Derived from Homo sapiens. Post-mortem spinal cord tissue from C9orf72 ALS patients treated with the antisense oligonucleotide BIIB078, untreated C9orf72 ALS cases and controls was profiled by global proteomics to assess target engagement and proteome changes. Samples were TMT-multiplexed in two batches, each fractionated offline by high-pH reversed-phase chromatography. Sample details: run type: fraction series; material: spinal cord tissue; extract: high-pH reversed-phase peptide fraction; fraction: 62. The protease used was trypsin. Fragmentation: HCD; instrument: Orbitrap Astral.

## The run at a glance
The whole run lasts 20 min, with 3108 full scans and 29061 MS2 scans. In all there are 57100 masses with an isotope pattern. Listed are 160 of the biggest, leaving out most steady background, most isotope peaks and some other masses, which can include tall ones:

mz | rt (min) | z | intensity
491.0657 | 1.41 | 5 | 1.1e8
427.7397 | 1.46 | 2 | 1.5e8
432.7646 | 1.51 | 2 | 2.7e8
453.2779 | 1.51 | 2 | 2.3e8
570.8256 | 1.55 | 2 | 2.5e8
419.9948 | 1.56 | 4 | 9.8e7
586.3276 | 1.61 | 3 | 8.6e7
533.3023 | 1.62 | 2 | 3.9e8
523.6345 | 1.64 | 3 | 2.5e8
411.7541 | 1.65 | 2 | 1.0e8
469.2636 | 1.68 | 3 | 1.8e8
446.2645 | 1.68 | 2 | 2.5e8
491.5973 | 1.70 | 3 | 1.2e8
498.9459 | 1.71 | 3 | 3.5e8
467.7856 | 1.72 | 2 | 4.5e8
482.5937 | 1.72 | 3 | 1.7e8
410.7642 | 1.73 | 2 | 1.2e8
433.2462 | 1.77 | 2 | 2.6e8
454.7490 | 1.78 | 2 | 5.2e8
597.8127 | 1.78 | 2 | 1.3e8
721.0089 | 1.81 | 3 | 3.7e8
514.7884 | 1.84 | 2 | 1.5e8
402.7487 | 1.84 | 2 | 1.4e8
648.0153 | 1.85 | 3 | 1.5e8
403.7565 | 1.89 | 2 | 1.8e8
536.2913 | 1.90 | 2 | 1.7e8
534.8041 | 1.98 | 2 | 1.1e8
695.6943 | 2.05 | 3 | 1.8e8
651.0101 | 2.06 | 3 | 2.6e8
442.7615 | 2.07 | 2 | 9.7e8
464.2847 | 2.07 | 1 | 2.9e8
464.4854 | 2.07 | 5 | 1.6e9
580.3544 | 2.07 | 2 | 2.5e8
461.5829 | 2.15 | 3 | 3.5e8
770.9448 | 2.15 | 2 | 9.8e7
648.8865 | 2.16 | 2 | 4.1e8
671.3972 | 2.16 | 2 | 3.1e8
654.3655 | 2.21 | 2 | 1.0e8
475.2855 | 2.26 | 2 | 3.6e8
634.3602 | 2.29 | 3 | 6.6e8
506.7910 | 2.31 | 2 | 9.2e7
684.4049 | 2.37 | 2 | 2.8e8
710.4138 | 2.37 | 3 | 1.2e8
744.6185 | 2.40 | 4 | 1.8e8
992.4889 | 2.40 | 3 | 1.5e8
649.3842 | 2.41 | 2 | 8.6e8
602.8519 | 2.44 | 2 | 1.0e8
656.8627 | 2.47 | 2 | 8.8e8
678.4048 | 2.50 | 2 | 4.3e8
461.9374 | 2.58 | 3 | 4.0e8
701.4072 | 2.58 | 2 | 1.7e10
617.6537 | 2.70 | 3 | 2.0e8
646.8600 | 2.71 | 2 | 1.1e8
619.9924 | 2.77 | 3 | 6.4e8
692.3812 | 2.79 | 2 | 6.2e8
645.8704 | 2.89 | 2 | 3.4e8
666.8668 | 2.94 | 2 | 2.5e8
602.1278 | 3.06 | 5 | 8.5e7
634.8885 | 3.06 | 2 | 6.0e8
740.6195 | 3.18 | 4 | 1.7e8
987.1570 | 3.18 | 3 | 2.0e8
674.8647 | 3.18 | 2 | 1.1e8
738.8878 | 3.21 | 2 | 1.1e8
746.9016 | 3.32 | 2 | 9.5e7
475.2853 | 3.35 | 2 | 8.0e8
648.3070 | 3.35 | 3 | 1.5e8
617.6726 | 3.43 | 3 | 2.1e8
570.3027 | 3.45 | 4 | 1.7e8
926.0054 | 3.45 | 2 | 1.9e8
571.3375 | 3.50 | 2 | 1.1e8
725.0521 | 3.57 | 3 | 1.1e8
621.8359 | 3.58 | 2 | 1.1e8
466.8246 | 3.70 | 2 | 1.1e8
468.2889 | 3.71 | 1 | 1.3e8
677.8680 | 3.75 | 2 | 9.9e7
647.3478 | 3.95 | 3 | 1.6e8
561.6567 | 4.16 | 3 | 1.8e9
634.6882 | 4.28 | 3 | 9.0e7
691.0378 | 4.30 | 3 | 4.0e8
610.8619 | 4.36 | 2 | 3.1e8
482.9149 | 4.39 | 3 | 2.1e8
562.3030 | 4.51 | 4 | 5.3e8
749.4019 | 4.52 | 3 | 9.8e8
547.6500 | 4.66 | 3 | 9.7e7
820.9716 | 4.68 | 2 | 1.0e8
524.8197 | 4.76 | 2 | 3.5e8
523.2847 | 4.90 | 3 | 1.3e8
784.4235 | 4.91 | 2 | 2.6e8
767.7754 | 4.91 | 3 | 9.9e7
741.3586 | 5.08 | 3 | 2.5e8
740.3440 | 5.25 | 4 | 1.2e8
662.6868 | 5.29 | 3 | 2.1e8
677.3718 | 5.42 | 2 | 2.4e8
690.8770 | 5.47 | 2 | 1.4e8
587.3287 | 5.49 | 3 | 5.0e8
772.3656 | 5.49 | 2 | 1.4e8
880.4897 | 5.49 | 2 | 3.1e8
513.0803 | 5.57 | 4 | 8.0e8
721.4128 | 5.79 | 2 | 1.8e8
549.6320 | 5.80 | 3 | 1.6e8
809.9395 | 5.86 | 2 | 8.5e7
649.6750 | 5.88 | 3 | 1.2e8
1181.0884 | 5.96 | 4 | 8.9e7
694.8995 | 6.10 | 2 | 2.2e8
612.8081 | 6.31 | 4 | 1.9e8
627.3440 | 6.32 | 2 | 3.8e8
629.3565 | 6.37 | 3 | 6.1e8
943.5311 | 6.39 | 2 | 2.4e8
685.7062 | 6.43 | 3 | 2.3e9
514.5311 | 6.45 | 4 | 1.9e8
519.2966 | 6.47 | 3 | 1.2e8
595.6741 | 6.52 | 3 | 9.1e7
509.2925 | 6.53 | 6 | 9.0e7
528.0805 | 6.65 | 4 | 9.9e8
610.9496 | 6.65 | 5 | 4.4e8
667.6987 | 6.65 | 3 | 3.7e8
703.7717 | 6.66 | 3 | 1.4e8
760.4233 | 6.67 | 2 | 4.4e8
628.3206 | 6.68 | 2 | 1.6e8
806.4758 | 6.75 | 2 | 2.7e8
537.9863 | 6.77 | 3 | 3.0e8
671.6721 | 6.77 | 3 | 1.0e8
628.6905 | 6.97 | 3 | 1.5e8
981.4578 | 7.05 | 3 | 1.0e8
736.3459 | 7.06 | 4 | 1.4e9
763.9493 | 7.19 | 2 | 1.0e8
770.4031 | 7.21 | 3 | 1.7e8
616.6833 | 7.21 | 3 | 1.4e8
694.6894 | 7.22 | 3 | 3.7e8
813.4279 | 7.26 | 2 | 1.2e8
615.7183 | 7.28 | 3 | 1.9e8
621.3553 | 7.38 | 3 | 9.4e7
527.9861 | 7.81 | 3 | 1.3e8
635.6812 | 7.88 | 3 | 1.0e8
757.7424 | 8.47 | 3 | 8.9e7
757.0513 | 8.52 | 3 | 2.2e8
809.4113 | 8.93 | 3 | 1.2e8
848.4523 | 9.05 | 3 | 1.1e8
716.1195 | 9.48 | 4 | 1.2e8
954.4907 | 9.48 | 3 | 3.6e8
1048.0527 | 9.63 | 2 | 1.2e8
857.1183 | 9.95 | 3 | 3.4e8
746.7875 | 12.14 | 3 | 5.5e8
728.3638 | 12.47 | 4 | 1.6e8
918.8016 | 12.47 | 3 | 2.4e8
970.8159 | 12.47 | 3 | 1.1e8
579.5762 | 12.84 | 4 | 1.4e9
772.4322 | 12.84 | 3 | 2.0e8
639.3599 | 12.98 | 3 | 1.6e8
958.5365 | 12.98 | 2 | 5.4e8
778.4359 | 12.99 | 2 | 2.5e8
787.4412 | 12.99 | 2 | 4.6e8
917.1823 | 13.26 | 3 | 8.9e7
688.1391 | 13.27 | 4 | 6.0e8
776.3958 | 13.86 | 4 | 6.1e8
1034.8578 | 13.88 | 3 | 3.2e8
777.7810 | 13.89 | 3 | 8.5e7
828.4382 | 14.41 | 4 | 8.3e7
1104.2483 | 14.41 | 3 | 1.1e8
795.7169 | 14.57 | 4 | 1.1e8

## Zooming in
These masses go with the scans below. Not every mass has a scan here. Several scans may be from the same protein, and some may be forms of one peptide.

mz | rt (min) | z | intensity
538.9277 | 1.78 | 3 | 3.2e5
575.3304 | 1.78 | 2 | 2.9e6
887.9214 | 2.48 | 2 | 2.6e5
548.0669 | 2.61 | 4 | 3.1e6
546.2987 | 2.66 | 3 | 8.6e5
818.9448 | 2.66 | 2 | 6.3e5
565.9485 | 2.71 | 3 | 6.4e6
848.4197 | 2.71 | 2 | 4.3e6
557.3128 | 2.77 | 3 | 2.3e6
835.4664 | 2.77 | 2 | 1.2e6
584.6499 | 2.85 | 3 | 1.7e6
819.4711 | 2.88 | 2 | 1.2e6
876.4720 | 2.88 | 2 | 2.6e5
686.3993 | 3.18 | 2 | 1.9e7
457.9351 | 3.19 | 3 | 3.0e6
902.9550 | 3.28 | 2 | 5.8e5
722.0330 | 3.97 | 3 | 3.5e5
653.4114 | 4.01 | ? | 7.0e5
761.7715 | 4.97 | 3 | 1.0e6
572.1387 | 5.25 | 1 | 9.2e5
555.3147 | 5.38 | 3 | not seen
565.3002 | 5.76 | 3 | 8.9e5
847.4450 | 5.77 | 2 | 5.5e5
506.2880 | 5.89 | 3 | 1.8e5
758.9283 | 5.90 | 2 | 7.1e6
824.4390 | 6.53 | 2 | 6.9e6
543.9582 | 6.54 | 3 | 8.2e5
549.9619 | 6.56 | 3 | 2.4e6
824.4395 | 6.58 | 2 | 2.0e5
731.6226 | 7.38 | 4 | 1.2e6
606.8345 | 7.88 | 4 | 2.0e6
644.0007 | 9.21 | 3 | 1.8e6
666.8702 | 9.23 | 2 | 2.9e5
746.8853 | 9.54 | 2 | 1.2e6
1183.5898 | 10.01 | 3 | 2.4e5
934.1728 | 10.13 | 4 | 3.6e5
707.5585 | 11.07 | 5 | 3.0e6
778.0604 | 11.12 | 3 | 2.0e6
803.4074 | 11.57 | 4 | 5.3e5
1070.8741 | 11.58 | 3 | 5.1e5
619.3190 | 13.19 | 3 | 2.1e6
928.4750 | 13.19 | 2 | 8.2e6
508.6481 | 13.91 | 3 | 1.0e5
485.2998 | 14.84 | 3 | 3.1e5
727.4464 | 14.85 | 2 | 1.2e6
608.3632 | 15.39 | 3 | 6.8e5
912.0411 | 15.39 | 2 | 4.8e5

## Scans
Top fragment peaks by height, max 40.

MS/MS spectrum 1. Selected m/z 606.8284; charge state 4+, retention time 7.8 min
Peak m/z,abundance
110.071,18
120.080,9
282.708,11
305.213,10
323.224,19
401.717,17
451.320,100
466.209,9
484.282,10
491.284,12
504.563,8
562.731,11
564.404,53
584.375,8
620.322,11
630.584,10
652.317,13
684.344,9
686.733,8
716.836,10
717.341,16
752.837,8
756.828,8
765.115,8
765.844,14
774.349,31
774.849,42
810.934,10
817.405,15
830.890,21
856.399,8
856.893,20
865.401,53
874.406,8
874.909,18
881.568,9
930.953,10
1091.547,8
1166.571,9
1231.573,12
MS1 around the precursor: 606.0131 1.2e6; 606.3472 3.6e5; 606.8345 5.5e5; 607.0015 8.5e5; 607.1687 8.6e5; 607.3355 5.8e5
Peak assignments:
110.071  H immonium
282.708  y(2)²⁺
305.213  whole tag
451.320  y(1)
491.284  b(2)
564.404  y(2)
620.322  b(3)
652.317  b(9)²⁺
716.836  b(10)²⁺
717.341  b(10)²⁺ isotope
765.844  b(11)-NH3²⁺
774.349  b(11)²⁺
774.849  b(11)²⁺ isotope
830.890  b(12)²⁺
865.401  b(13)-H2O²⁺
874.406  b(13)²⁺
930.953  b(14)²⁺
1166.571  b(8)
Leading candidate: [TMTpro]-EGEVTTMNHEDLSLLK[TMTpro], probability 0.99

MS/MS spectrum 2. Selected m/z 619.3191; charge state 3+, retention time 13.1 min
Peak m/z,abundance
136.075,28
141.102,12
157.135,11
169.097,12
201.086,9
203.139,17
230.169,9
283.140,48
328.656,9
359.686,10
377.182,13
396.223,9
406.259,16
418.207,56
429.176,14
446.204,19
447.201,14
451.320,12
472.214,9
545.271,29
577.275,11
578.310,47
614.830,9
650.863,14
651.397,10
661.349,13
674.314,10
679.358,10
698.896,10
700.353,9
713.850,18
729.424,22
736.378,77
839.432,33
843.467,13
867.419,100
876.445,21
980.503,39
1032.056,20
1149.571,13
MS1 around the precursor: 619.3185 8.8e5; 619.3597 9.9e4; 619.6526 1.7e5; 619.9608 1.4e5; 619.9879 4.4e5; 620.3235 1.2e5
Peak assignments:
136.075  Y immonium
141.102  int PA-CO
169.097  int PA
201.086  int EA
203.139  y(2)
283.140  int PAN
377.182  int NYV
396.223  int LPAN
406.259  b(1)
446.204  int PANY
545.271  int PANYV
578.310  b(3)
661.349  b(4)-H2O
674.314  int PANYVE
679.358  b(4)
736.378  b(5)
867.419  b(6)
876.445  y(8)
980.503  b(7)
Leading candidate: [TMTpro]-TGDTGMLPANYVEAI, probability 0.99

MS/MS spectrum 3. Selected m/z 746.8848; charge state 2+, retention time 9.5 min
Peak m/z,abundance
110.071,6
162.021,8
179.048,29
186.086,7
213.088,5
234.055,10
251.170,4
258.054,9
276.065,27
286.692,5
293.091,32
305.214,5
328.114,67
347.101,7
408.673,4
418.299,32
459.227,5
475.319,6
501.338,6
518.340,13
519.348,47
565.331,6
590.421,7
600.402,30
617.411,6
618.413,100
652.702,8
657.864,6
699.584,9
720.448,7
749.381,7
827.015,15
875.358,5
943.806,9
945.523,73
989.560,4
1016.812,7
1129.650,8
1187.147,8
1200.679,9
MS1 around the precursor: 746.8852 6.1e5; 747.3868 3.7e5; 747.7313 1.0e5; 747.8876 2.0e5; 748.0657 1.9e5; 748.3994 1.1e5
Peak assignments:
179.048  y(1)
186.086  int AN
213.088  int PD
276.065  y(2)-NH3
293.091  y(2)
305.214  whole tag
328.114  int PDD
347.101  y(3)-NH3
418.299  b(1)
501.338  b(2)-H2O
519.348  b(2)
590.421  a(3)
600.402  b(3)-H2O
618.413  b(3)
875.358  y(8)
945.523  b(6)
1129.650  b(8)
1200.679  b(9)
Leading candidate: [TMTpro]-LTVPDDIAANC[Carbamidomethyl], probability 0.99

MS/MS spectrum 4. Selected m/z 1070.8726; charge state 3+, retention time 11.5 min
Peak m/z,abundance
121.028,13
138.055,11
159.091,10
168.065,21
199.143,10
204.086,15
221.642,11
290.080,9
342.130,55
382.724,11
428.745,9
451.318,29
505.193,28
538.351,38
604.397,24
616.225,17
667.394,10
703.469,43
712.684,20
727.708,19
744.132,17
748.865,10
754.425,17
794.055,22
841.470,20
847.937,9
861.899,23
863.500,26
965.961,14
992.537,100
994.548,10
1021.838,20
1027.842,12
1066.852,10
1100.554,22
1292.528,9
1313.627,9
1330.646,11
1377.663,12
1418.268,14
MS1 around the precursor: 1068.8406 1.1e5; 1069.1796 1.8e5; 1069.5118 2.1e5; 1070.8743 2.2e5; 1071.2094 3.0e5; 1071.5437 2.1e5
Peak assignments:
199.143  int VV
290.080  int C[Carbamidomethyl]E
342.130  int PED
451.318  y(1)
505.193  int PEDY
538.351  y(2)
604.397  b(3)
667.394  y(3)
703.469  b(4)
754.425  y(4)
863.500  b(5)
992.537  b(6)
1100.554  y(7)
1313.627  y(9)-NH3
1330.646  y(9)
Leading candidate: [TMTpro]-VTVVC[Carbamidomethyl]EPEDYVVVSTEMQSSESK[TMTpro], probability 0.99

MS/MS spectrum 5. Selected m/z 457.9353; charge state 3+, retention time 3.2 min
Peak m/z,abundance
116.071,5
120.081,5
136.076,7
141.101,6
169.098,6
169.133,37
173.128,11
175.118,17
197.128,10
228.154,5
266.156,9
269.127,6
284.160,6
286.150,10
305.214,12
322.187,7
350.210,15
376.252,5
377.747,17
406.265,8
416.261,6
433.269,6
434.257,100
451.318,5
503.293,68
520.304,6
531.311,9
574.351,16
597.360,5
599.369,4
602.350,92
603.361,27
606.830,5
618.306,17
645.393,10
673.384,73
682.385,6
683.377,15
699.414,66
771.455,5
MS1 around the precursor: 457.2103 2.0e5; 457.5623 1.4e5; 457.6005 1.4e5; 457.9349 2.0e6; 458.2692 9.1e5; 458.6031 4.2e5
Peak assignments:
141.101  int PA-CO
169.098  int PA
169.133  int PV-CO
175.118  y(1)
197.128  int PV
284.160  int PVS
286.150  y(2)-NH3
305.214  whole tag
350.210  y(6)²⁺
406.265  a(1)
416.261  y(3)
434.257  b(1)
503.293  y(4)
531.311  b(2)
574.351  a(3)
602.350  b(3)
645.393  a(4)
673.384  b(4)
682.385  y(6)-NH3
699.414  y(6)
Leading candidate: [TMTpro]-EPAAPVSIQR, probability 0.99

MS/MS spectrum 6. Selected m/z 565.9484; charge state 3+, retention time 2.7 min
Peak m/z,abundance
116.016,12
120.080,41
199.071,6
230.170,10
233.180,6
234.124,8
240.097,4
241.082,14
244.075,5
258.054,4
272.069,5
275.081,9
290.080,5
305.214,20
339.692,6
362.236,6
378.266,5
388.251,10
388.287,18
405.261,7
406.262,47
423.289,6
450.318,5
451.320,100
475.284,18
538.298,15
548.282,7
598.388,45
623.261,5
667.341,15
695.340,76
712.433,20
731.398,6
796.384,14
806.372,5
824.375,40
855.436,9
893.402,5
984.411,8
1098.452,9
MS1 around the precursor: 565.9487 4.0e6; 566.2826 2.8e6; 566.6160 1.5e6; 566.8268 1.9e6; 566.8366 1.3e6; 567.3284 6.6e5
Peak assignments:
120.080  F immonium
272.069  int C[Carbamidomethyl]E-H2O
275.081  int C[Carbamidomethyl]N
290.080  int C[Carbamidomethyl]E
305.214  whole tag
378.266  a(1)
406.262  b(1)
451.320  y(1)
538.298  a(2)
548.282  b(2)-H2O
598.388  y(2)
667.341  a(3)
695.340  b(3)
712.433  y(3)
796.384  a(4)
806.372  b(4)-H2O
824.375  b(4)
855.436  y(4)-NH3
984.411  b(5)
1098.452  b(6)
Leading candidate: [TMTpro]-TC[Carbamidomethyl]EEC[Carbamidomethyl]NFK[TMTpro], probability 0.99

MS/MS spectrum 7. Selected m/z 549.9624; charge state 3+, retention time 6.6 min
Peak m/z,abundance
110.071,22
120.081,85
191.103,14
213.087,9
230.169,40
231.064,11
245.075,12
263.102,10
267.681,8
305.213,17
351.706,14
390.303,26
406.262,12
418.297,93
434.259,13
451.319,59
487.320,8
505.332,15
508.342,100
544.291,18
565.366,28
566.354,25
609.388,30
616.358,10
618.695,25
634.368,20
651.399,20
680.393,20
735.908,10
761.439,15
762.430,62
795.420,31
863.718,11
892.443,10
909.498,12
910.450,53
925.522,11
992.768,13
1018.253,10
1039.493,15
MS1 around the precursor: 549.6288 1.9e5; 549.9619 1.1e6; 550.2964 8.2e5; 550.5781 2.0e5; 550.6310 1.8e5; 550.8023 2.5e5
Peak assignments:
120.081  F immonium
245.075  int DE
263.102  int FD
305.213  whole tag
390.303  a(1)
418.297  b(1)
451.319  y(1)
508.342  y(2)
544.291  p-NH3³⁺
565.366  b(2)
609.388  y(3)
680.393  b(3)
795.420  b(4)
892.443  b(5)-H2O
910.450  b(5)
1039.493  b(6)
Leading candidate: [TMTpro]-LFDDDETGK[TMTpro], probability 0.99

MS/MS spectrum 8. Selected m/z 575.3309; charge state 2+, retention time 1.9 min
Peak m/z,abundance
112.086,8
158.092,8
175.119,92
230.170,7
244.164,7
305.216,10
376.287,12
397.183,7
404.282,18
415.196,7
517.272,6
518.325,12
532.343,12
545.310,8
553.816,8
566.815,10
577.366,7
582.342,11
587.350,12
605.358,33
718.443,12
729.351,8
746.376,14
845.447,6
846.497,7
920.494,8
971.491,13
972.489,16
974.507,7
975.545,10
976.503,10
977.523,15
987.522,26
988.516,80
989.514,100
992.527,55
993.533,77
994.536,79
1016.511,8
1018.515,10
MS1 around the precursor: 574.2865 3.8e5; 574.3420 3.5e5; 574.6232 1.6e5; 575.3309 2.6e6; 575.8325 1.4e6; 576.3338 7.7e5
Peak assignments:
112.086  R-NH3 immonium
158.092  y(1)-NH3
175.119  y(1)
305.216  whole tag
376.287  a(1)
404.282  b(1)
415.196  y(3)-NH3
518.325  b(2)
545.310  y(4)
566.815  p-NH3²⁺
577.366  a(3)
587.350  b(3)-H2O
605.358  b(3)
718.443  b(4)
729.351  y(6)-NH3
746.376  y(6)
846.497  b(5)
975.545  b(6)
Leading candidate: [TMTpro]-VNSLQER, probability 0.99

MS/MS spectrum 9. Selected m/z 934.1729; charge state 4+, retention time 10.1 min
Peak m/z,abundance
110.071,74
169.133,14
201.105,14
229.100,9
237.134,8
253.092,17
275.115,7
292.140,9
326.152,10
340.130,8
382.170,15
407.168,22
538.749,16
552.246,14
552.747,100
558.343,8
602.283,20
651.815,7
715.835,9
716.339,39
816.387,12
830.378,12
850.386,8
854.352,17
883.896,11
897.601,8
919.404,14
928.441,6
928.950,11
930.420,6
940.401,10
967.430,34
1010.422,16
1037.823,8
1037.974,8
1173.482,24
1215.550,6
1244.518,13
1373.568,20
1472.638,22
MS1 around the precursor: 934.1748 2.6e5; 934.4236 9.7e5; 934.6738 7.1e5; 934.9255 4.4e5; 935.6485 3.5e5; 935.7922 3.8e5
Peak assignments:
110.071  H immonium
201.105  int PM-CO
229.100  int PM
237.134  int HV
253.092  int HD
292.140  int PGH
326.152  int PMP
407.168  int PGHD
552.747  b(6)²⁺
602.283  b(7)²⁺
651.815  b(8)²⁺
716.339  b(9)²⁺
830.378  b(11)²⁺
850.386  y(6)
854.352  b(4)
928.441  b(13)²⁺
928.950  b(13)²⁺ isotope
967.430  b(5)
1010.422  y(7)
1037.974  y(17)²⁺
1173.482  y(8)
1244.518  y(9)
1373.568  y(10)
1472.638  y(11)
Leading candidate: [TMTpro]-DC[Carbamidomethyl]NC[Carbamidomethyl]LHVVEPMPVPGHDVEAYC[Carbamidomethyl]LLC[Carbamidomethyl]EC[Carbamidomethyl]R, probability 0.99

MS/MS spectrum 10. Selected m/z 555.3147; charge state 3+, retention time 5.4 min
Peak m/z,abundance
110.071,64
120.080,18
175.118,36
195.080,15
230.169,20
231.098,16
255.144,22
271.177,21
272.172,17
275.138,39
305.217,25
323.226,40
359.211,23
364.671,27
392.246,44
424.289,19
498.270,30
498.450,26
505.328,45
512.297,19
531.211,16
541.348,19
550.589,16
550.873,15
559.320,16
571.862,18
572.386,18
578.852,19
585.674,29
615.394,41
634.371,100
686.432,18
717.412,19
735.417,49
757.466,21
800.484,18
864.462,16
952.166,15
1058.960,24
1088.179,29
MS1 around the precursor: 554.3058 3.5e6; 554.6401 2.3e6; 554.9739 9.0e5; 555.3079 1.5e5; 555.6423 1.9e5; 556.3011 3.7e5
Peak assignments:
175.118  y(1)
271.177  y(2)-NH3
392.246  b(1)
505.328  b(2)
541.348  y(4)-NH3
615.394  y(5)
634.371  b(3)
686.432  y(6)
717.412  b(4)-H2O
735.417  b(4)
800.484  y(7)
864.462  b(5)
Leading candidate: [TMTpro]-SLETENAGLR[Deamidated]LR, probability 0.90

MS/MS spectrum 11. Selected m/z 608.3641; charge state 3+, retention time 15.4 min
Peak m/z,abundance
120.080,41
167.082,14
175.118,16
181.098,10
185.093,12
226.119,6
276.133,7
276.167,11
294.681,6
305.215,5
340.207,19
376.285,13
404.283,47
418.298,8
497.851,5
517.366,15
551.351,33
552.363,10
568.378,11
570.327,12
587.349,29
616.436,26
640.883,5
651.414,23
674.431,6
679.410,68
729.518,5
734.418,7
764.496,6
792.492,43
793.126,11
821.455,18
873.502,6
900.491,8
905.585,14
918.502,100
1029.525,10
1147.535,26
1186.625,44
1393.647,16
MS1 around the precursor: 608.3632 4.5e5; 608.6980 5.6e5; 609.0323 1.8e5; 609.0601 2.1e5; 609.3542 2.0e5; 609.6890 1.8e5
Peak assignments:
120.080  F immonium
167.082  int PS-H2O
175.118  y(1)
185.093  int PS
276.133  int FQ
276.167  y(2)
305.215  whole tag
376.285  a(1)
404.283  b(1)
551.351  b(2)
570.327  y(5)-NH3
587.349  y(5)
651.414  a(3)
679.410  b(3)
734.418  y(6)
764.496  a(4)
792.492  b(4)
821.455  y(7)
900.491  y(8)-H2O
905.585  b(5)
918.502  y(8)
Leading candidate: [TMTpro]-VFQLLPSFPTLTR, probability 0.99

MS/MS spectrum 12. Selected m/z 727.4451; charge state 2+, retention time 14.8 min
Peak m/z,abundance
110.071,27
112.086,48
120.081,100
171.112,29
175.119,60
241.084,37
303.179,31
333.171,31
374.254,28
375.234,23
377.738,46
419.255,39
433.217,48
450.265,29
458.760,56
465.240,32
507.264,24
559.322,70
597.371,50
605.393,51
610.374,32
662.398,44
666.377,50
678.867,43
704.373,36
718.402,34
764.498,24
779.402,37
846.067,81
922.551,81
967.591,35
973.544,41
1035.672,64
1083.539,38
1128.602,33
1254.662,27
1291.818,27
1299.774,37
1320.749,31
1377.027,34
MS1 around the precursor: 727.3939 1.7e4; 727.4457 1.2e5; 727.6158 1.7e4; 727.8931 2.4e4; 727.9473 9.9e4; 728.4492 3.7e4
Peak assignments:
112.086  R-NH3 immonium
120.081  F immonium
175.119  y(1)
303.179  y(2)
419.255  b(1)
433.217  y(3)-NH3
662.398  y(5)
922.551  y(7)
Leading candidate: [TMTpro]-NLFLVIFQR, probability 0.99

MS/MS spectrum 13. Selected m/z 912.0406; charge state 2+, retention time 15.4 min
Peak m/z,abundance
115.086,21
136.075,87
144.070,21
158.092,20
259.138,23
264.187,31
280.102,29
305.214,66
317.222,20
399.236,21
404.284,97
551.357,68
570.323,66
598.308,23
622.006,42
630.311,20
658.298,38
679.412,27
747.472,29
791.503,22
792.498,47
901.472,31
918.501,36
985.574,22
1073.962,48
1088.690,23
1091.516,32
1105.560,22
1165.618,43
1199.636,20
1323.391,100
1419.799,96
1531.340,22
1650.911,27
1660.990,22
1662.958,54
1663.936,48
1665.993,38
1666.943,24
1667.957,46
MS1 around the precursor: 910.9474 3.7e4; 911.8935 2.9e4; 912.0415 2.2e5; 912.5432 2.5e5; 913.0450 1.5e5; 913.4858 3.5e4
Same neutral mass as scan 11, in a different charge state and at about the same time. Shared peaks include that scan's b(1), b(2), b(3), b(4) and y(8).
Peak assignments:
158.092  y(1)-NH3
259.138  y(2)-NH3
305.214  whole tag
404.284  b(1)
551.357  b(2)
570.323  y(5)-NH3
679.412  b(3)
792.498  b(4)
901.472  y(8)-NH3
918.501  y(8)
1419.799  y(12)
Leading candidate: [TMTpro]-VFQLLPSFPTLTR, probability 0.90

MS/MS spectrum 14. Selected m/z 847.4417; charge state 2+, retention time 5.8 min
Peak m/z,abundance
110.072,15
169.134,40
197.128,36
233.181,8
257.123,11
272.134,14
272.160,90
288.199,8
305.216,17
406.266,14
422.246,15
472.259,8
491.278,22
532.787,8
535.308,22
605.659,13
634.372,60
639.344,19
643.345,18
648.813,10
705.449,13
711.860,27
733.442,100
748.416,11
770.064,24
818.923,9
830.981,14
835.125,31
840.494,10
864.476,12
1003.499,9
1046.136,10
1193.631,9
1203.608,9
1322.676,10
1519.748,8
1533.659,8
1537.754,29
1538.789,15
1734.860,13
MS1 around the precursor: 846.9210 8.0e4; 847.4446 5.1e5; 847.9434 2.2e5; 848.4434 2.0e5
Peak assignments:
272.160  y(3)
305.216  whole tag
406.266  b(1)
535.308  b(2)
634.372  b(3)
705.449  a(4)
733.442  b(4)
864.476  b(5)
1193.631  b(8)
1519.748  b(11)
Leading candidate: [TMTpro]-TEVVMNSQQTPVG, probability 0.99

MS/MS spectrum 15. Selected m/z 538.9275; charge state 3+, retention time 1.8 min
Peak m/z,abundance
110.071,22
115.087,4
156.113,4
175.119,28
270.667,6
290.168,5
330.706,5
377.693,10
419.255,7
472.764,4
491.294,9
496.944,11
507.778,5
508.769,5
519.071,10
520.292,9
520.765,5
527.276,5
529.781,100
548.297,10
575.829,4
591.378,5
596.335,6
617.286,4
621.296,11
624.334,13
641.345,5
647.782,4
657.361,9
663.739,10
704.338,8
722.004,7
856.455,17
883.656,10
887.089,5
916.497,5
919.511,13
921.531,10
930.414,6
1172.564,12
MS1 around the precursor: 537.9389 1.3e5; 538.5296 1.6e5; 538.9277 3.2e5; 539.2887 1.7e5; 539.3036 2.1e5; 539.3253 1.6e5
Peak assignments:
110.071  H immonium
175.119  y(1)
377.693  b(4)-H2O²⁺
419.255  b(1)
520.292  y(4)
548.297  b(2)
657.361  a(3)
930.414  y(7)
Leading candidate: [TMTpro]-NEHSYC[Carbamidomethyl]TMIR, probability 0.98

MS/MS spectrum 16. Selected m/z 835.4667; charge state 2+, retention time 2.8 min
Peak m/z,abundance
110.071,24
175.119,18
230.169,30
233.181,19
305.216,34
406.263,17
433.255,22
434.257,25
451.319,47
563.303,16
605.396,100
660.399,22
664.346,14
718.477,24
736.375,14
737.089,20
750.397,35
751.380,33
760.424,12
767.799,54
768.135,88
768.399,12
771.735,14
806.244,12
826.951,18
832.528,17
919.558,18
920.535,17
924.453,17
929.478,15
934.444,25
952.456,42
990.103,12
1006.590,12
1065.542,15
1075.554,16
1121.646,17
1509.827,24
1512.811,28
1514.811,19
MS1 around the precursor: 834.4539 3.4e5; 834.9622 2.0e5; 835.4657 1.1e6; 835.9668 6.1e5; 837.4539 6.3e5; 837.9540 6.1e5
Peak assignments:
305.216  whole tag
406.263  a(1)
434.257  b(1)
451.319  y(1)
563.303  b(2)
605.396  y(3)
664.346  b(3)
718.477  y(4)
751.380  b(4)
826.951  p-NH3²⁺
832.528  y(5)
919.558  y(6)
934.444  b(6)-H2O
952.456  b(6)
1006.590  y(7)
1065.542  b(7)
Leading candidate: [TMTpro]-EETSSNLPGK[TMTpro], probability 0.99

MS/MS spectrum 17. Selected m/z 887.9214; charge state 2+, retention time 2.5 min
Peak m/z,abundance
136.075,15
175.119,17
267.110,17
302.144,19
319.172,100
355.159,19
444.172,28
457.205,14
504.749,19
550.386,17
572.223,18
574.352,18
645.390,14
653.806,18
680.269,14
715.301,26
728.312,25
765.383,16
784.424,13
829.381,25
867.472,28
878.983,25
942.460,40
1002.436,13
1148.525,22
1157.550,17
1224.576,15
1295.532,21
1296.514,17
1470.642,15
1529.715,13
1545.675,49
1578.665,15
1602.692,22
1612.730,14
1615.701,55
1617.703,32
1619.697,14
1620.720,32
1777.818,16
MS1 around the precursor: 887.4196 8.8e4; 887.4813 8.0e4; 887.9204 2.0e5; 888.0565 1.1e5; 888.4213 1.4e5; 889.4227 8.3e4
Peak assignments:
136.075  Y immonium
175.119  y(1)
302.144  y(3)-NH3
319.172  y(3)
444.172  int PSDSG
715.301  y(7)-NH3
829.381  b(4)
942.460  b(5)
1157.550  b(7)
Leading candidate: [TMTpro]-SC[Carbamidomethyl]YNLTNPSDSGR, probability 0.90

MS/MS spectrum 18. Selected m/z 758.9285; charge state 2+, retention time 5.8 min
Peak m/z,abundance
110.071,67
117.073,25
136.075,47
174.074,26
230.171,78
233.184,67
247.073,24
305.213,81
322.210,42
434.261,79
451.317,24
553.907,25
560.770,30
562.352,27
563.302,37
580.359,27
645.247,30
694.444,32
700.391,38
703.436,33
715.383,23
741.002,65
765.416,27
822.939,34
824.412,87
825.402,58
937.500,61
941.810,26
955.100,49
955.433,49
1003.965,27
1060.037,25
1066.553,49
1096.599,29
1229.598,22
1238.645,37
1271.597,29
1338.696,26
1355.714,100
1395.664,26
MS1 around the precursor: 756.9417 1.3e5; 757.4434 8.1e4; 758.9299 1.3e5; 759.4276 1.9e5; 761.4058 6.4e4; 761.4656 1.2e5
Peak assignments:
305.213  whole tag
434.261  b(1)
451.317  y(1)
562.352  y(2)-H2O
563.302  b(2)
580.359  y(2)
824.412  b(4)
937.500  b(5)
1066.553  b(6)
Leading candidate: [TMTpro]-EEFNIEK[TMTpro], probability 0.95

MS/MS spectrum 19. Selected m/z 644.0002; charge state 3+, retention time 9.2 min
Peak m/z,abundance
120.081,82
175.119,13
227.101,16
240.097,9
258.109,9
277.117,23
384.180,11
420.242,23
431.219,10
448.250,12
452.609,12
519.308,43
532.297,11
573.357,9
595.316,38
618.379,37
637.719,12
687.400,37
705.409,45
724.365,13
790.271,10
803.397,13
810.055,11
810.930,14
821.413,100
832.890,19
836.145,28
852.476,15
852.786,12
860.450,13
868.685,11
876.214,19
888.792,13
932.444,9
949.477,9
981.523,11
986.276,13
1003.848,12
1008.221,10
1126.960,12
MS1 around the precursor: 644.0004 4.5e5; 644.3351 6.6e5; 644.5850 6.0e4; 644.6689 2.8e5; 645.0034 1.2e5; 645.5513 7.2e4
Peak assignments:
120.081  F immonium
175.119  y(1)
227.101  int PE
240.097  int EQ-H2O
258.109  int EQ
277.117  int FE
420.242  b(1)
431.219  y(4)-NH3
448.250  y(4)
519.308  b(2)
595.316  y(5)
618.379  b(3)
687.400  b(4)-H2O
705.409  b(4)
724.365  y(6)
803.397  y(7)-H2O
821.413  y(7)
852.476  b(5)
932.444  y(8)-NH3
949.477  y(8)
981.523  b(6)
Leading candidate: [TMTpro]-DVVSFEQPEFSVSR, probability 0.99

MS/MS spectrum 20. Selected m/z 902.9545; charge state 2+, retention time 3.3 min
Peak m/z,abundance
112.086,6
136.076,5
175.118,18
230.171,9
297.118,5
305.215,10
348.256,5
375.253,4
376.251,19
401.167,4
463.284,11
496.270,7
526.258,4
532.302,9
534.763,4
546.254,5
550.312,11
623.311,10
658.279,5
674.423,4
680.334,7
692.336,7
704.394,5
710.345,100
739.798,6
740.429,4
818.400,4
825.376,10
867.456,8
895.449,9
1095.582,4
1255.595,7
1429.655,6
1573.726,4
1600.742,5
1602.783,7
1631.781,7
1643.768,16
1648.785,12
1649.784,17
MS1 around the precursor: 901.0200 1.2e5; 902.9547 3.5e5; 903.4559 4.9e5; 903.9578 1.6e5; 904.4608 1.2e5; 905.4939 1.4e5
Peak assignments:
112.086  R-NH3 immonium
136.076  Y immonium
175.118  y(1)
305.215  whole tag
348.256  a(1)
376.251  b(1)
401.167  int DSPT
463.284  b(2)
526.258  y(4)
532.302  b(3)-H2O
546.254  int PGYID
550.312  b(3)
623.311  y(5)
692.336  y(6)-H2O
704.394  b(5)
710.345  y(6)
825.376  y(7)
867.456  b(6)
1095.582  b(8)
1255.595  y(11)
1429.655  y(13)
Leading candidate: [TMTpro]-ASSPGYIDSPTYSR, probability 0.99

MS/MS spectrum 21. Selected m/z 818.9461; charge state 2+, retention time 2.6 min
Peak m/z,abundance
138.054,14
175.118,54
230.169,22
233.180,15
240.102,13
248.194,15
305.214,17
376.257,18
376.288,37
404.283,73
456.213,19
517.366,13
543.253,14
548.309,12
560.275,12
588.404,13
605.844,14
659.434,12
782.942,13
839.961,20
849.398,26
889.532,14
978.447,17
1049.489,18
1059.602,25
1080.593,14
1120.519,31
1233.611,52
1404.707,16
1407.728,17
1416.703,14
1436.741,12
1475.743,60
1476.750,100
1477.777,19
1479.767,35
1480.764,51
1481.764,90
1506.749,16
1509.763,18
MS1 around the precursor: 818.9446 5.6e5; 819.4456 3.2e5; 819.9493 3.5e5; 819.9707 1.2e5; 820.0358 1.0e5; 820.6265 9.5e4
Peak assignments:
175.118  y(1)
305.214  whole tag
376.288  a(1)
404.283  b(1)
517.366  b(2)
543.253  y(4)-NH3
560.275  y(4)
588.404  b(3)
659.434  b(4)
849.398  y(7)
889.532  b(6)
978.447  y(8)
1049.489  y(9)
1059.602  b(8)-H2O
1120.519  y(10)
1233.611  y(11)
Leading candidate: [TMTpro]-VLAAETTSQQER, probability 0.99

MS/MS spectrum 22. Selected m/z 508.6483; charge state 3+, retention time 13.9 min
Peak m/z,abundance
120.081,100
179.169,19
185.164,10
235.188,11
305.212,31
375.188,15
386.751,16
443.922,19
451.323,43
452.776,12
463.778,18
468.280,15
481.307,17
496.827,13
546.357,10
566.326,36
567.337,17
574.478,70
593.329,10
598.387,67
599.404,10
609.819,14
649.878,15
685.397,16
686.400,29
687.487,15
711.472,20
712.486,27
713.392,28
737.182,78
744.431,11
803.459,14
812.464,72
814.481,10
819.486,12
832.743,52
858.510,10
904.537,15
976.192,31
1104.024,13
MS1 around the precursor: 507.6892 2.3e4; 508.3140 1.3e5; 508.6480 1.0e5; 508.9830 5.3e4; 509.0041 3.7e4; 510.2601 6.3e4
Peak assignments:
120.081  F immonium
305.212  whole tag
451.323  y(1)
481.307  a(2)
566.326  b(3)
598.387  y(2)
685.397  a(4)
686.400  a(4) isotope
711.472  y(3)
713.392  b(4)
812.464  b(5)
Leading candidate: [TMTpro]-GFGFVLFK[TMTpro] isolated at M+1, probability 0.85; [TMTpro]-QRSHLFK[TMTpro], probability 0.10

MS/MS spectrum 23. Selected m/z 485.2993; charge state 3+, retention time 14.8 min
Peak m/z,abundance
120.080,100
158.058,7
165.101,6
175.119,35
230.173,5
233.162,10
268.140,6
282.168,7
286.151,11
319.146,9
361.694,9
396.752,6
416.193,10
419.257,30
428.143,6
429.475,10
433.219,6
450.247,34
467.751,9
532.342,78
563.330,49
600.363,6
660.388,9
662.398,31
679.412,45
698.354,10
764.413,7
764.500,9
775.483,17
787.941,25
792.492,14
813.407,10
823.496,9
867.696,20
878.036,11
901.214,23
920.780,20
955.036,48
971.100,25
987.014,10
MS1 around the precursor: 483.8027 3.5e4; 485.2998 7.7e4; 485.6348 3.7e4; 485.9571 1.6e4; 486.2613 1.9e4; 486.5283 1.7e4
The same neutral mass as scan 12, in a different charge state and at about the same time. Recurring here: scan 12's b(1), y(1) and y(5).
Peak assignments:
120.080  F immonium
175.119  y(1)
282.168  y(4)²⁺
286.151  y(2)-NH3
419.257  b(1)
433.219  y(3)-NH3
450.247  y(3)
532.342  b(2)
563.330  y(4)
662.398  y(5)
679.412  b(3)
764.500  a(4)
775.483  y(6)
792.492  b(4)
Leading candidate: [TMTpro]-NLFLVIFQR, probability 0.99

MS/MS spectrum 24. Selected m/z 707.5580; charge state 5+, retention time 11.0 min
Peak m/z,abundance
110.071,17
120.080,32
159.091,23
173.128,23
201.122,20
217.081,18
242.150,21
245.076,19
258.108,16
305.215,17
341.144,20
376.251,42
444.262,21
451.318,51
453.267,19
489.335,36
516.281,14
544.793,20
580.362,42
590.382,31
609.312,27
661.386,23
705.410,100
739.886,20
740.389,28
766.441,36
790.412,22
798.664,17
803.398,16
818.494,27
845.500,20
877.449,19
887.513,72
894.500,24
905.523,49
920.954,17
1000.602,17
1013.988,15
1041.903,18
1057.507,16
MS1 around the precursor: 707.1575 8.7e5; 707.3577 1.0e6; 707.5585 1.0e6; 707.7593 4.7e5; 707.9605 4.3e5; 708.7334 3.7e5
Peak assignments:
110.071  H immonium
120.080  F immonium
159.091  W immonium
173.128  int LS-CO
201.122  int LS
217.081  int TD
245.076  int DE
305.215  whole tag
376.251  b(1)
451.318  y(1)
489.335  b(2)
516.281  y(5)²⁺
544.793  y(6)²⁺
580.362  y(2)
590.382  b(3)
609.312  y(7)²⁺
705.410  b(4)
766.441  y(3)
818.494  b(5)
887.513  b(6)-H2O
894.500  y(4)
905.523  b(6)
1000.602  b(7)-H2O
Leading candidate: [TMTpro]-AITDLSLQ[Deamidated]ETSADEMTFREGHQWEK[TMTpro] isolated at M+2, probability 0.75; [TMTpro]-AITDLSLQETSADEMTFREGHQWEK[TMTpro] isolated at M+3, probability 0.10

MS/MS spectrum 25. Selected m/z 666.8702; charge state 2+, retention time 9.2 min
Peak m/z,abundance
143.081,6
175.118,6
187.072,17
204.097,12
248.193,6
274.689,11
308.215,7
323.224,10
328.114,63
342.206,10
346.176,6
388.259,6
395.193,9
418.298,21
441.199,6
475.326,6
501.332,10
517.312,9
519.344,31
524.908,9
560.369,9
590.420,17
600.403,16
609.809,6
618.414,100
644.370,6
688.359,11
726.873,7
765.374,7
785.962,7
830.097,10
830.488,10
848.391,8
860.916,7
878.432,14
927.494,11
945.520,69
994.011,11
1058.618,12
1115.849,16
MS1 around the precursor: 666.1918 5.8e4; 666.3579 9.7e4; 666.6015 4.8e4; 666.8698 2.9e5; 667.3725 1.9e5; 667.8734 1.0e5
Relative to scan 3, this peptide measures about 160.03 Da lighter. Recurring here: that scan's b(1), b(2), b(3) and b(6).
Peak assignments:
143.081  int AA
187.072  y(2)-NH3
204.097  y(2)
328.114  int PDD
418.298  b(1)
441.199  int PDDI
501.332  b(2)-H2O
519.344  b(2)
590.420  a(3)
600.403  b(3)-H2O
618.414  b(3)
830.488  b(5)
927.494  b(6)-H2O
945.520  b(6)
1058.618  b(7)
Leading candidate: [TMTpro]-LTVPDDIAAN, probability 0.99

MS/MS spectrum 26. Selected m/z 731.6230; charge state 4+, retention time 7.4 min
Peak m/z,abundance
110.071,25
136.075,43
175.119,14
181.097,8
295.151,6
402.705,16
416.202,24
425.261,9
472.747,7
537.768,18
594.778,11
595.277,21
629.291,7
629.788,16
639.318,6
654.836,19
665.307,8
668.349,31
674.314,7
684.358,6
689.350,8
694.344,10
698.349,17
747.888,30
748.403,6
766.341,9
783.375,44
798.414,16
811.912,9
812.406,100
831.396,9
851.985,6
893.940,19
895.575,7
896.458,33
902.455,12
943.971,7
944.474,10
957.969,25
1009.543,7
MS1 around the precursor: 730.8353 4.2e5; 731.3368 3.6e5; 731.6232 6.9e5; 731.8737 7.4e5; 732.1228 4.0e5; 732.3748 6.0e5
Peak assignments:
110.071  H immonium
136.075  Y immonium
175.119  y(1)
295.151  y(2)-NH3
425.261  y(3)
654.836  b(8)²⁺
668.349  y(6)
689.350  b(9)-H2O²⁺
698.349  b(9)²⁺
747.888  b(10)²⁺
766.341  y(7)-NH3
783.375  y(7)
812.406  b(11)²⁺
893.940  b(12)²⁺
896.458  y(8)
957.969  b(13)²⁺
1009.543  y(9)
Leading candidate: [TMTpro]-C[Carbamidomethyl]ERPLQGYSVEYQLLN[Deamidated]GGELHR, probability 0.98

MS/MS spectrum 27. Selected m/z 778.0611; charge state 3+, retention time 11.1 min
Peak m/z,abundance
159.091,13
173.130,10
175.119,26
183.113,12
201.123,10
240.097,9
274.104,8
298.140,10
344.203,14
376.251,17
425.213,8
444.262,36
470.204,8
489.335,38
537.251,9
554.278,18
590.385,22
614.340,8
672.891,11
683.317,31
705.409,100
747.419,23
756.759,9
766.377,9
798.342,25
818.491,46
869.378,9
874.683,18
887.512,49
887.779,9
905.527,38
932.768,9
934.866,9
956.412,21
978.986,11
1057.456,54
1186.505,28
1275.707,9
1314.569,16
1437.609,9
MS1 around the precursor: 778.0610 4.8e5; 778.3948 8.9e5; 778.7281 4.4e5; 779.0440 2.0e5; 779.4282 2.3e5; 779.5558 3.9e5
Peak assignments:
173.130  int LS-CO
175.119  y(1)
183.113  int LS-H2O
201.123  int LS
274.104  int SAD
376.251  b(1)
489.335  b(2)
537.251  y(4)-NH3
554.278  y(4)
590.385  b(3)
683.317  y(5)
705.409  b(4)
798.342  y(6)
818.491  b(5)
869.378  y(7)
887.512  b(6)-H2O
905.527  b(6)
956.412  y(8)
1057.456  y(9)
1186.505  y(10)
1275.707  b(9)
1314.569  y(11)
Leading candidate: [TMTpro]-AITDLSLQETSADEMTFR, probability 0.99

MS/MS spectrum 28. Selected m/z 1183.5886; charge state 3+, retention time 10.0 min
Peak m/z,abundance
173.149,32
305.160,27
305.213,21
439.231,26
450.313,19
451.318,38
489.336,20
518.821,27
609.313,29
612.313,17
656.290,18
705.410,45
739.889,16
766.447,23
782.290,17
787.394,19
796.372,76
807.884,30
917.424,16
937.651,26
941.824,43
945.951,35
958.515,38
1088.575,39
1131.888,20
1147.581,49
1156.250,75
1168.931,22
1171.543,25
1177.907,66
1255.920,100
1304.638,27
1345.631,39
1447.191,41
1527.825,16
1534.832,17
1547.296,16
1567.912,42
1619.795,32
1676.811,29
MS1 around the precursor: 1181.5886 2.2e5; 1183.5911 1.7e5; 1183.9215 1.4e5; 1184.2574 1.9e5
Peak assignments:
305.213  whole tag
451.318  y(1)
489.336  b(2)
609.313  y(7)²⁺
705.410  b(4)
766.447  y(3)
1088.575  y(6)
Leading candidate: [TMTpro]-AITDLSLQ[Deamidated]ETSADEM[Oxidation]TFREGHQWEK[TMTpro] isolated at M+1, probability 0.35; [TMTpro]-AITDLSLQETSADEM[Oxidation]TFREGHQ[Deamidated]WEK[TMTpro] isolated at M+1, probability 0.25

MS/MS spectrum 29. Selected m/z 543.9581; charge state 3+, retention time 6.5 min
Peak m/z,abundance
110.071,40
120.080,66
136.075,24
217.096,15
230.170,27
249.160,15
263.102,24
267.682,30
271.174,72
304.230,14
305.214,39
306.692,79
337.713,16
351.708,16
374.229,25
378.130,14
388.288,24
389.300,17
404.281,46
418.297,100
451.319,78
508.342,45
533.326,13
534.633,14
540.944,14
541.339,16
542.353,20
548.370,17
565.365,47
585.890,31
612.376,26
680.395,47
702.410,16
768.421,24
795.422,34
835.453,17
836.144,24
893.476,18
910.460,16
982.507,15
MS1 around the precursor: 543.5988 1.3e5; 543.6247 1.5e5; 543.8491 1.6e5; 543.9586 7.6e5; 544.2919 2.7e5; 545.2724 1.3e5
Compared with scan 7, the neutral mass is about 18.01 Da lighter. Shared peaks include scan 7's b(1), b(2), b(3), b(4), b(5), y(1) and y(2).
Peak assignments:
120.080  F immonium
305.214  whole tag
351.708  y(4)-H2O²⁺
378.130  int FDD
418.297  b(1)
451.319  y(1)
508.342  y(2)
565.365  b(2)
680.395  b(3)
702.410  y(4)-H2O
795.422  b(4)
835.453  y(5)
910.460  b(5)
Leading candidate: [TMTpro]-LFDDDET[Dehydrated]GK[TMTpro], probability 0.60; [TMTpro]-LFDDDE[Dehydrated]TGK[TMTpro], probability 0.25

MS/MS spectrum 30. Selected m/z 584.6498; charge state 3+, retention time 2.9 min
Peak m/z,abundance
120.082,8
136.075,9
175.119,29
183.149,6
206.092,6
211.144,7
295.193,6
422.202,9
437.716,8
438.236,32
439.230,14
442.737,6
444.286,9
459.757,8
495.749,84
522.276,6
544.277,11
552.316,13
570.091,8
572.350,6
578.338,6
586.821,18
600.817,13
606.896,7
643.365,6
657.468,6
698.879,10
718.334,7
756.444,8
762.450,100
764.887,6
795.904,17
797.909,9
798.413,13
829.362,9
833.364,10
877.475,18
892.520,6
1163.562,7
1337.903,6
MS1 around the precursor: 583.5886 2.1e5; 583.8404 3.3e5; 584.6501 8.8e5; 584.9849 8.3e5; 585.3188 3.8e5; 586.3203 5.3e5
Peak assignments:
136.075  Y immonium
175.119  y(1)
183.149  int PL-CO
211.144  int PL
295.193  b(2)²⁺
422.202  y(3)-NH3
438.236  b(5)²⁺
439.230  y(3)
495.749  b(6)²⁺
544.277  b(7)²⁺
552.316  y(4)
572.350  b(2)-NH3
600.817  b(8)²⁺
698.879  b(10)-H2O²⁺
762.450  y(6)
877.475  y(7)
1163.562  y(10)
Leading candidate: [TMTpro]-RQNGDDPLLTYR, probability 0.99

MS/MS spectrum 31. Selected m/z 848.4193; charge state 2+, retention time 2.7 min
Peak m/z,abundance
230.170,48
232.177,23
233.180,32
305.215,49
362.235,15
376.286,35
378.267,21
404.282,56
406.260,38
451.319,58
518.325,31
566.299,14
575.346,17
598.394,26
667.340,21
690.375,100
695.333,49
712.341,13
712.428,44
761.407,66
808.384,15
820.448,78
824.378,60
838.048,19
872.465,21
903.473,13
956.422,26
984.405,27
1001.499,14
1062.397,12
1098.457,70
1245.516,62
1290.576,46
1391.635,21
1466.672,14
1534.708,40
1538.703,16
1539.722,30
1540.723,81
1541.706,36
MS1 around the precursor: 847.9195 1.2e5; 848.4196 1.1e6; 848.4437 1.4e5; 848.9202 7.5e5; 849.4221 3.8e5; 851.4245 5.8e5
The same neutral mass as scan 6, at another charge and at about the same time. The peaks in common include scan 6's b(1), b(3), b(4), b(5), b(6), y(1), y(2) and y(3).
Peak assignments:
305.215  whole tag
378.267  a(1)
406.260  b(1)
451.319  y(1)
566.299  b(2)
598.394  y(2)
667.340  a(3)
695.333  b(3)
712.428  y(3)
824.378  b(4)
872.465  y(4)
984.405  b(5)
1001.499  y(5)
1098.457  b(6)
1245.516  b(7)
1290.576  y(7)
Leading candidate: [TMTpro]-TC[Carbamidomethyl]EEC[Carbamidomethyl]NFK[TMTpro], probability 0.99

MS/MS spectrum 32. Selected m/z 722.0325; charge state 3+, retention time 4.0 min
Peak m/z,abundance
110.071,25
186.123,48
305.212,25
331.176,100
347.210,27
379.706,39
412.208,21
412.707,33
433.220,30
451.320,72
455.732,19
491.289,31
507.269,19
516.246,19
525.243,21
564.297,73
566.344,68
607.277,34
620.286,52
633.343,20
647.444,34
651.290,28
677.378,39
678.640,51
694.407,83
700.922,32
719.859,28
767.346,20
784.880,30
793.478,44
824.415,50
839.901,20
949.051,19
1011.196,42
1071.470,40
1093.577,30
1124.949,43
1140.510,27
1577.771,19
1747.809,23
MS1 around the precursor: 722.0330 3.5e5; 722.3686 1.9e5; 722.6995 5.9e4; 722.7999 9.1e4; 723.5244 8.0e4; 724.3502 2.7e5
Peak assignments:
305.212  whole tag
451.320  y(1)
507.269  b(2)
564.297  b(3)
566.344  y(2)
677.378  y(3)-NH3
694.407  y(3)
793.478  y(4)
824.415  b(5)
1071.470  b(7)
1140.510  b(8)-H2O
Leading candidate: [TMTpro]-DSGPYSC[Carbamidomethyl]SVNVQDK[TMTpro], probability 0.99

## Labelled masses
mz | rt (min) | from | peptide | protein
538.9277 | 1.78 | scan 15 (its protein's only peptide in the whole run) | [TMTpro]-NEHSYC[Carbamidomethyl]TMIR | PTCD3 (rests on one peptide)
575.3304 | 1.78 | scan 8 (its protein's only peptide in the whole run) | [TMTpro]-VNSLQER | WASF1 (rests on one peptide)
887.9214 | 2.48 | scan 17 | [TMTpro]-SC[Carbamidomethyl]YNLTNPSDSGR | TTC7B
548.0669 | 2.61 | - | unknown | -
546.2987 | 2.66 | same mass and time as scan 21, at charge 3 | [TMTpro]-VLAAETTSQQER | PALM
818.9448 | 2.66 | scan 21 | [TMTpro]-VLAAETTSQQER | PALM
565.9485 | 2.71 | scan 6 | [TMTpro]-TC[Carbamidomethyl]EEC[Carbamidomethyl]NFK[TMTpro] | ITGB4
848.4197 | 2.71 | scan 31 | [TMTpro]-TC[Carbamidomethyl]EEC[Carbamidomethyl]NFK[TMTpro] | ITGB4
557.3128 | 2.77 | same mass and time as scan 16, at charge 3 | [TMTpro]-EETSSNLPGK[TMTpro] | KANK4
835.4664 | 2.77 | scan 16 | [TMTpro]-EETSSNLPGK[TMTpro] | KANK4
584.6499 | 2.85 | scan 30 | [TMTpro]-RQNGDDPLLTYR | LMNA
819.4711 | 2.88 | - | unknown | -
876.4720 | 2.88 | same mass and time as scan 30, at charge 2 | [TMTpro]-RQNGDDPLLTYR | LMNA
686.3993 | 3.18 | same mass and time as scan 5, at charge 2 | [TMTpro]-EPAAPVSIQR | LASP1
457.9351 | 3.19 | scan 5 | [TMTpro]-EPAAPVSIQR | LASP1
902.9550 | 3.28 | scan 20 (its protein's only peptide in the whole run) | [TMTpro]-ASSPGYIDSPTYSR | ABLIM3 (rests on one peptide)
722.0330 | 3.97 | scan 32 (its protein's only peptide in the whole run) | [TMTpro]-DSGPYSC[Carbamidomethyl]SVNVQDK[TMTpro] | ESAM (rests on one peptide)
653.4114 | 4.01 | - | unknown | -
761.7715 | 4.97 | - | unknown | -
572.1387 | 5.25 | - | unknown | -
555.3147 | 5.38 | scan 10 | [TMTpro]-SLETENAGLR[Deamidated]LR | LMNA
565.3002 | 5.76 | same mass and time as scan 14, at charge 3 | [TMTpro]-TEVVMNSQQTPVG | PALM
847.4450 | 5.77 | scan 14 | [TMTpro]-TEVVMNSQQTPVG | PALM
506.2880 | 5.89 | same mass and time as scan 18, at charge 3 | [TMTpro]-EEFNIEK[TMTpro] | ATP6V1E1 (or a close relative)
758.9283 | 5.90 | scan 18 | [TMTpro]-EEFNIEK[TMTpro] | ATP6V1E1 (or a close relative)
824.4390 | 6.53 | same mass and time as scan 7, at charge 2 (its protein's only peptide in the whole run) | [TMTpro]-LFDDDETGK[TMTpro] | CETN1 (or a close relative) (rests on one peptide)
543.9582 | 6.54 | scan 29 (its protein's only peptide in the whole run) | [TMTpro]-LFDDDET[Dehydrated]GK[TMTpro] (site uncertain) | CETN1 (or a close relative) (rests on one peptide)
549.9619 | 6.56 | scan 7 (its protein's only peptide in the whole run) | [TMTpro]-LFDDDETGK[TMTpro] | CETN1 (or a close relative) (rests on one peptide)
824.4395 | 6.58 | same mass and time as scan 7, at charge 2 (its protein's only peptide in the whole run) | [TMTpro]-LFDDDETGK[TMTpro] | CETN1 (or a close relative) (rests on one peptide)
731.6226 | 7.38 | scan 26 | [TMTpro]-C[Carbamidomethyl]ERPLQGYSVEYQLLN[Deamidated]GGELHR | ITGB4
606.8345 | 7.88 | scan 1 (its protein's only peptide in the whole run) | [TMTpro]-EGEVTTMNHEDLSLLK[TMTpro] | SUPV3L1 (rests on one peptide)
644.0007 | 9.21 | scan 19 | [TMTpro]-DVVSFEQPEFSVSR | ITGB4
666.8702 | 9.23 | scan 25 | [TMTpro]-LTVPDDIAAN | DDAH1
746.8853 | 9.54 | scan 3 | [TMTpro]-LTVPDDIAANC[Carbamidomethyl] | DDAH1
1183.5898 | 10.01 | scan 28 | [TMTpro]-AITDLSLQ[Deamidated]ETSADEM[Oxidation]TFREGHQWEK[TMTpro] isolated at M+1 (only a guess) | ERMN, if the peptide is right
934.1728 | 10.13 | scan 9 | [TMTpro]-DC[Carbamidomethyl]NC[Carbamidomethyl]LHVVEPMPVPGHDVEAYC[Carbamidomethyl]LLC[Carbamidomethyl]EC[Carbamidomethyl]R | TMEM9
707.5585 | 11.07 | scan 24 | [TMTpro]-AITDLSLQ[Deamidated]ETSADEMTFREGHQWEK[TMTpro] isolated at M+2 (uncertain) | ERMN
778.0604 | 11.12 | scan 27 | [TMTpro]-AITDLSLQETSADEMTFR | ERMN
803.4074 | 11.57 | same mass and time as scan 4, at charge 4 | [TMTpro]-VTVVC[Carbamidomethyl]EPEDYVVVSTEMQSSESK[TMTpro] | ATIC
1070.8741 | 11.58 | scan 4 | [TMTpro]-VTVVC[Carbamidomethyl]EPEDYVVVSTEMQSSESK[TMTpro] | ATIC
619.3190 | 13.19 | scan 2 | [TMTpro]-TGDTGMLPANYVEAI | LASP1
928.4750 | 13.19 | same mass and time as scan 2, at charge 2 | [TMTpro]-TGDTGMLPANYVEAI | LASP1
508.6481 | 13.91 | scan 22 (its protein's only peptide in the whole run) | [TMTpro]-GFGFVLFK[TMTpro] isolated at M+1 | HNRNPDL (or a close relative) (rests on one peptide)
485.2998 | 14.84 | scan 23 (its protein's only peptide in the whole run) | [TMTpro]-NLFLVIFQR | NCBP1 (rests on one peptide)
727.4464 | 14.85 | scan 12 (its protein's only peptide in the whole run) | [TMTpro]-NLFLVIFQR | NCBP1 (rests on one peptide)
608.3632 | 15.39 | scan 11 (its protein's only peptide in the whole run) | [TMTpro]-VFQLLPSFPTLTR | KSR1 (rests on one peptide)
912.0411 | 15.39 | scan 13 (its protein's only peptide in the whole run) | [TMTpro]-VFQLLPSFPTLTR | KSR1 (rests on one peptide)

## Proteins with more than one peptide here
- Scans 2 and 5: 2 peptides of LIM and SH3 domain protein 1 (LASP1, Q14847). These scans cover residues 188-197 and 247-261 of its 261 residues.
- Scans 3 and 25: 2 peptides of N(G),N(G)-dimethylarginine dimethylaminohydrolase 1 (DDAH1, O94760). These scans cover residues 212-222 of its 285 residues.
- Scans 6, 19, 26 and 31: 3 peptides of Integrin beta-4 (ITGB4, P16144). These scans cover residues 647-654, 990-1003 and 1553-1574 of its 1822 residues.
- Scans 10 and 30: 2 peptides of Prelamin-A/C (LMNA, P02545). These scans cover residues 51-62 and 471-482 of its 664 residues.
- Scans 14 and 21: 2 peptides of Paralemmin-1 (PALM, O75781). These scans cover residues 3-14 and 132-144 of its 387 residues.
- Scans 24 and 27: 2 peptides of Ermin (ERMN, Q8TAM6). These scans cover residues 93-117 of its 284 residues. Scan 28 may belong here too.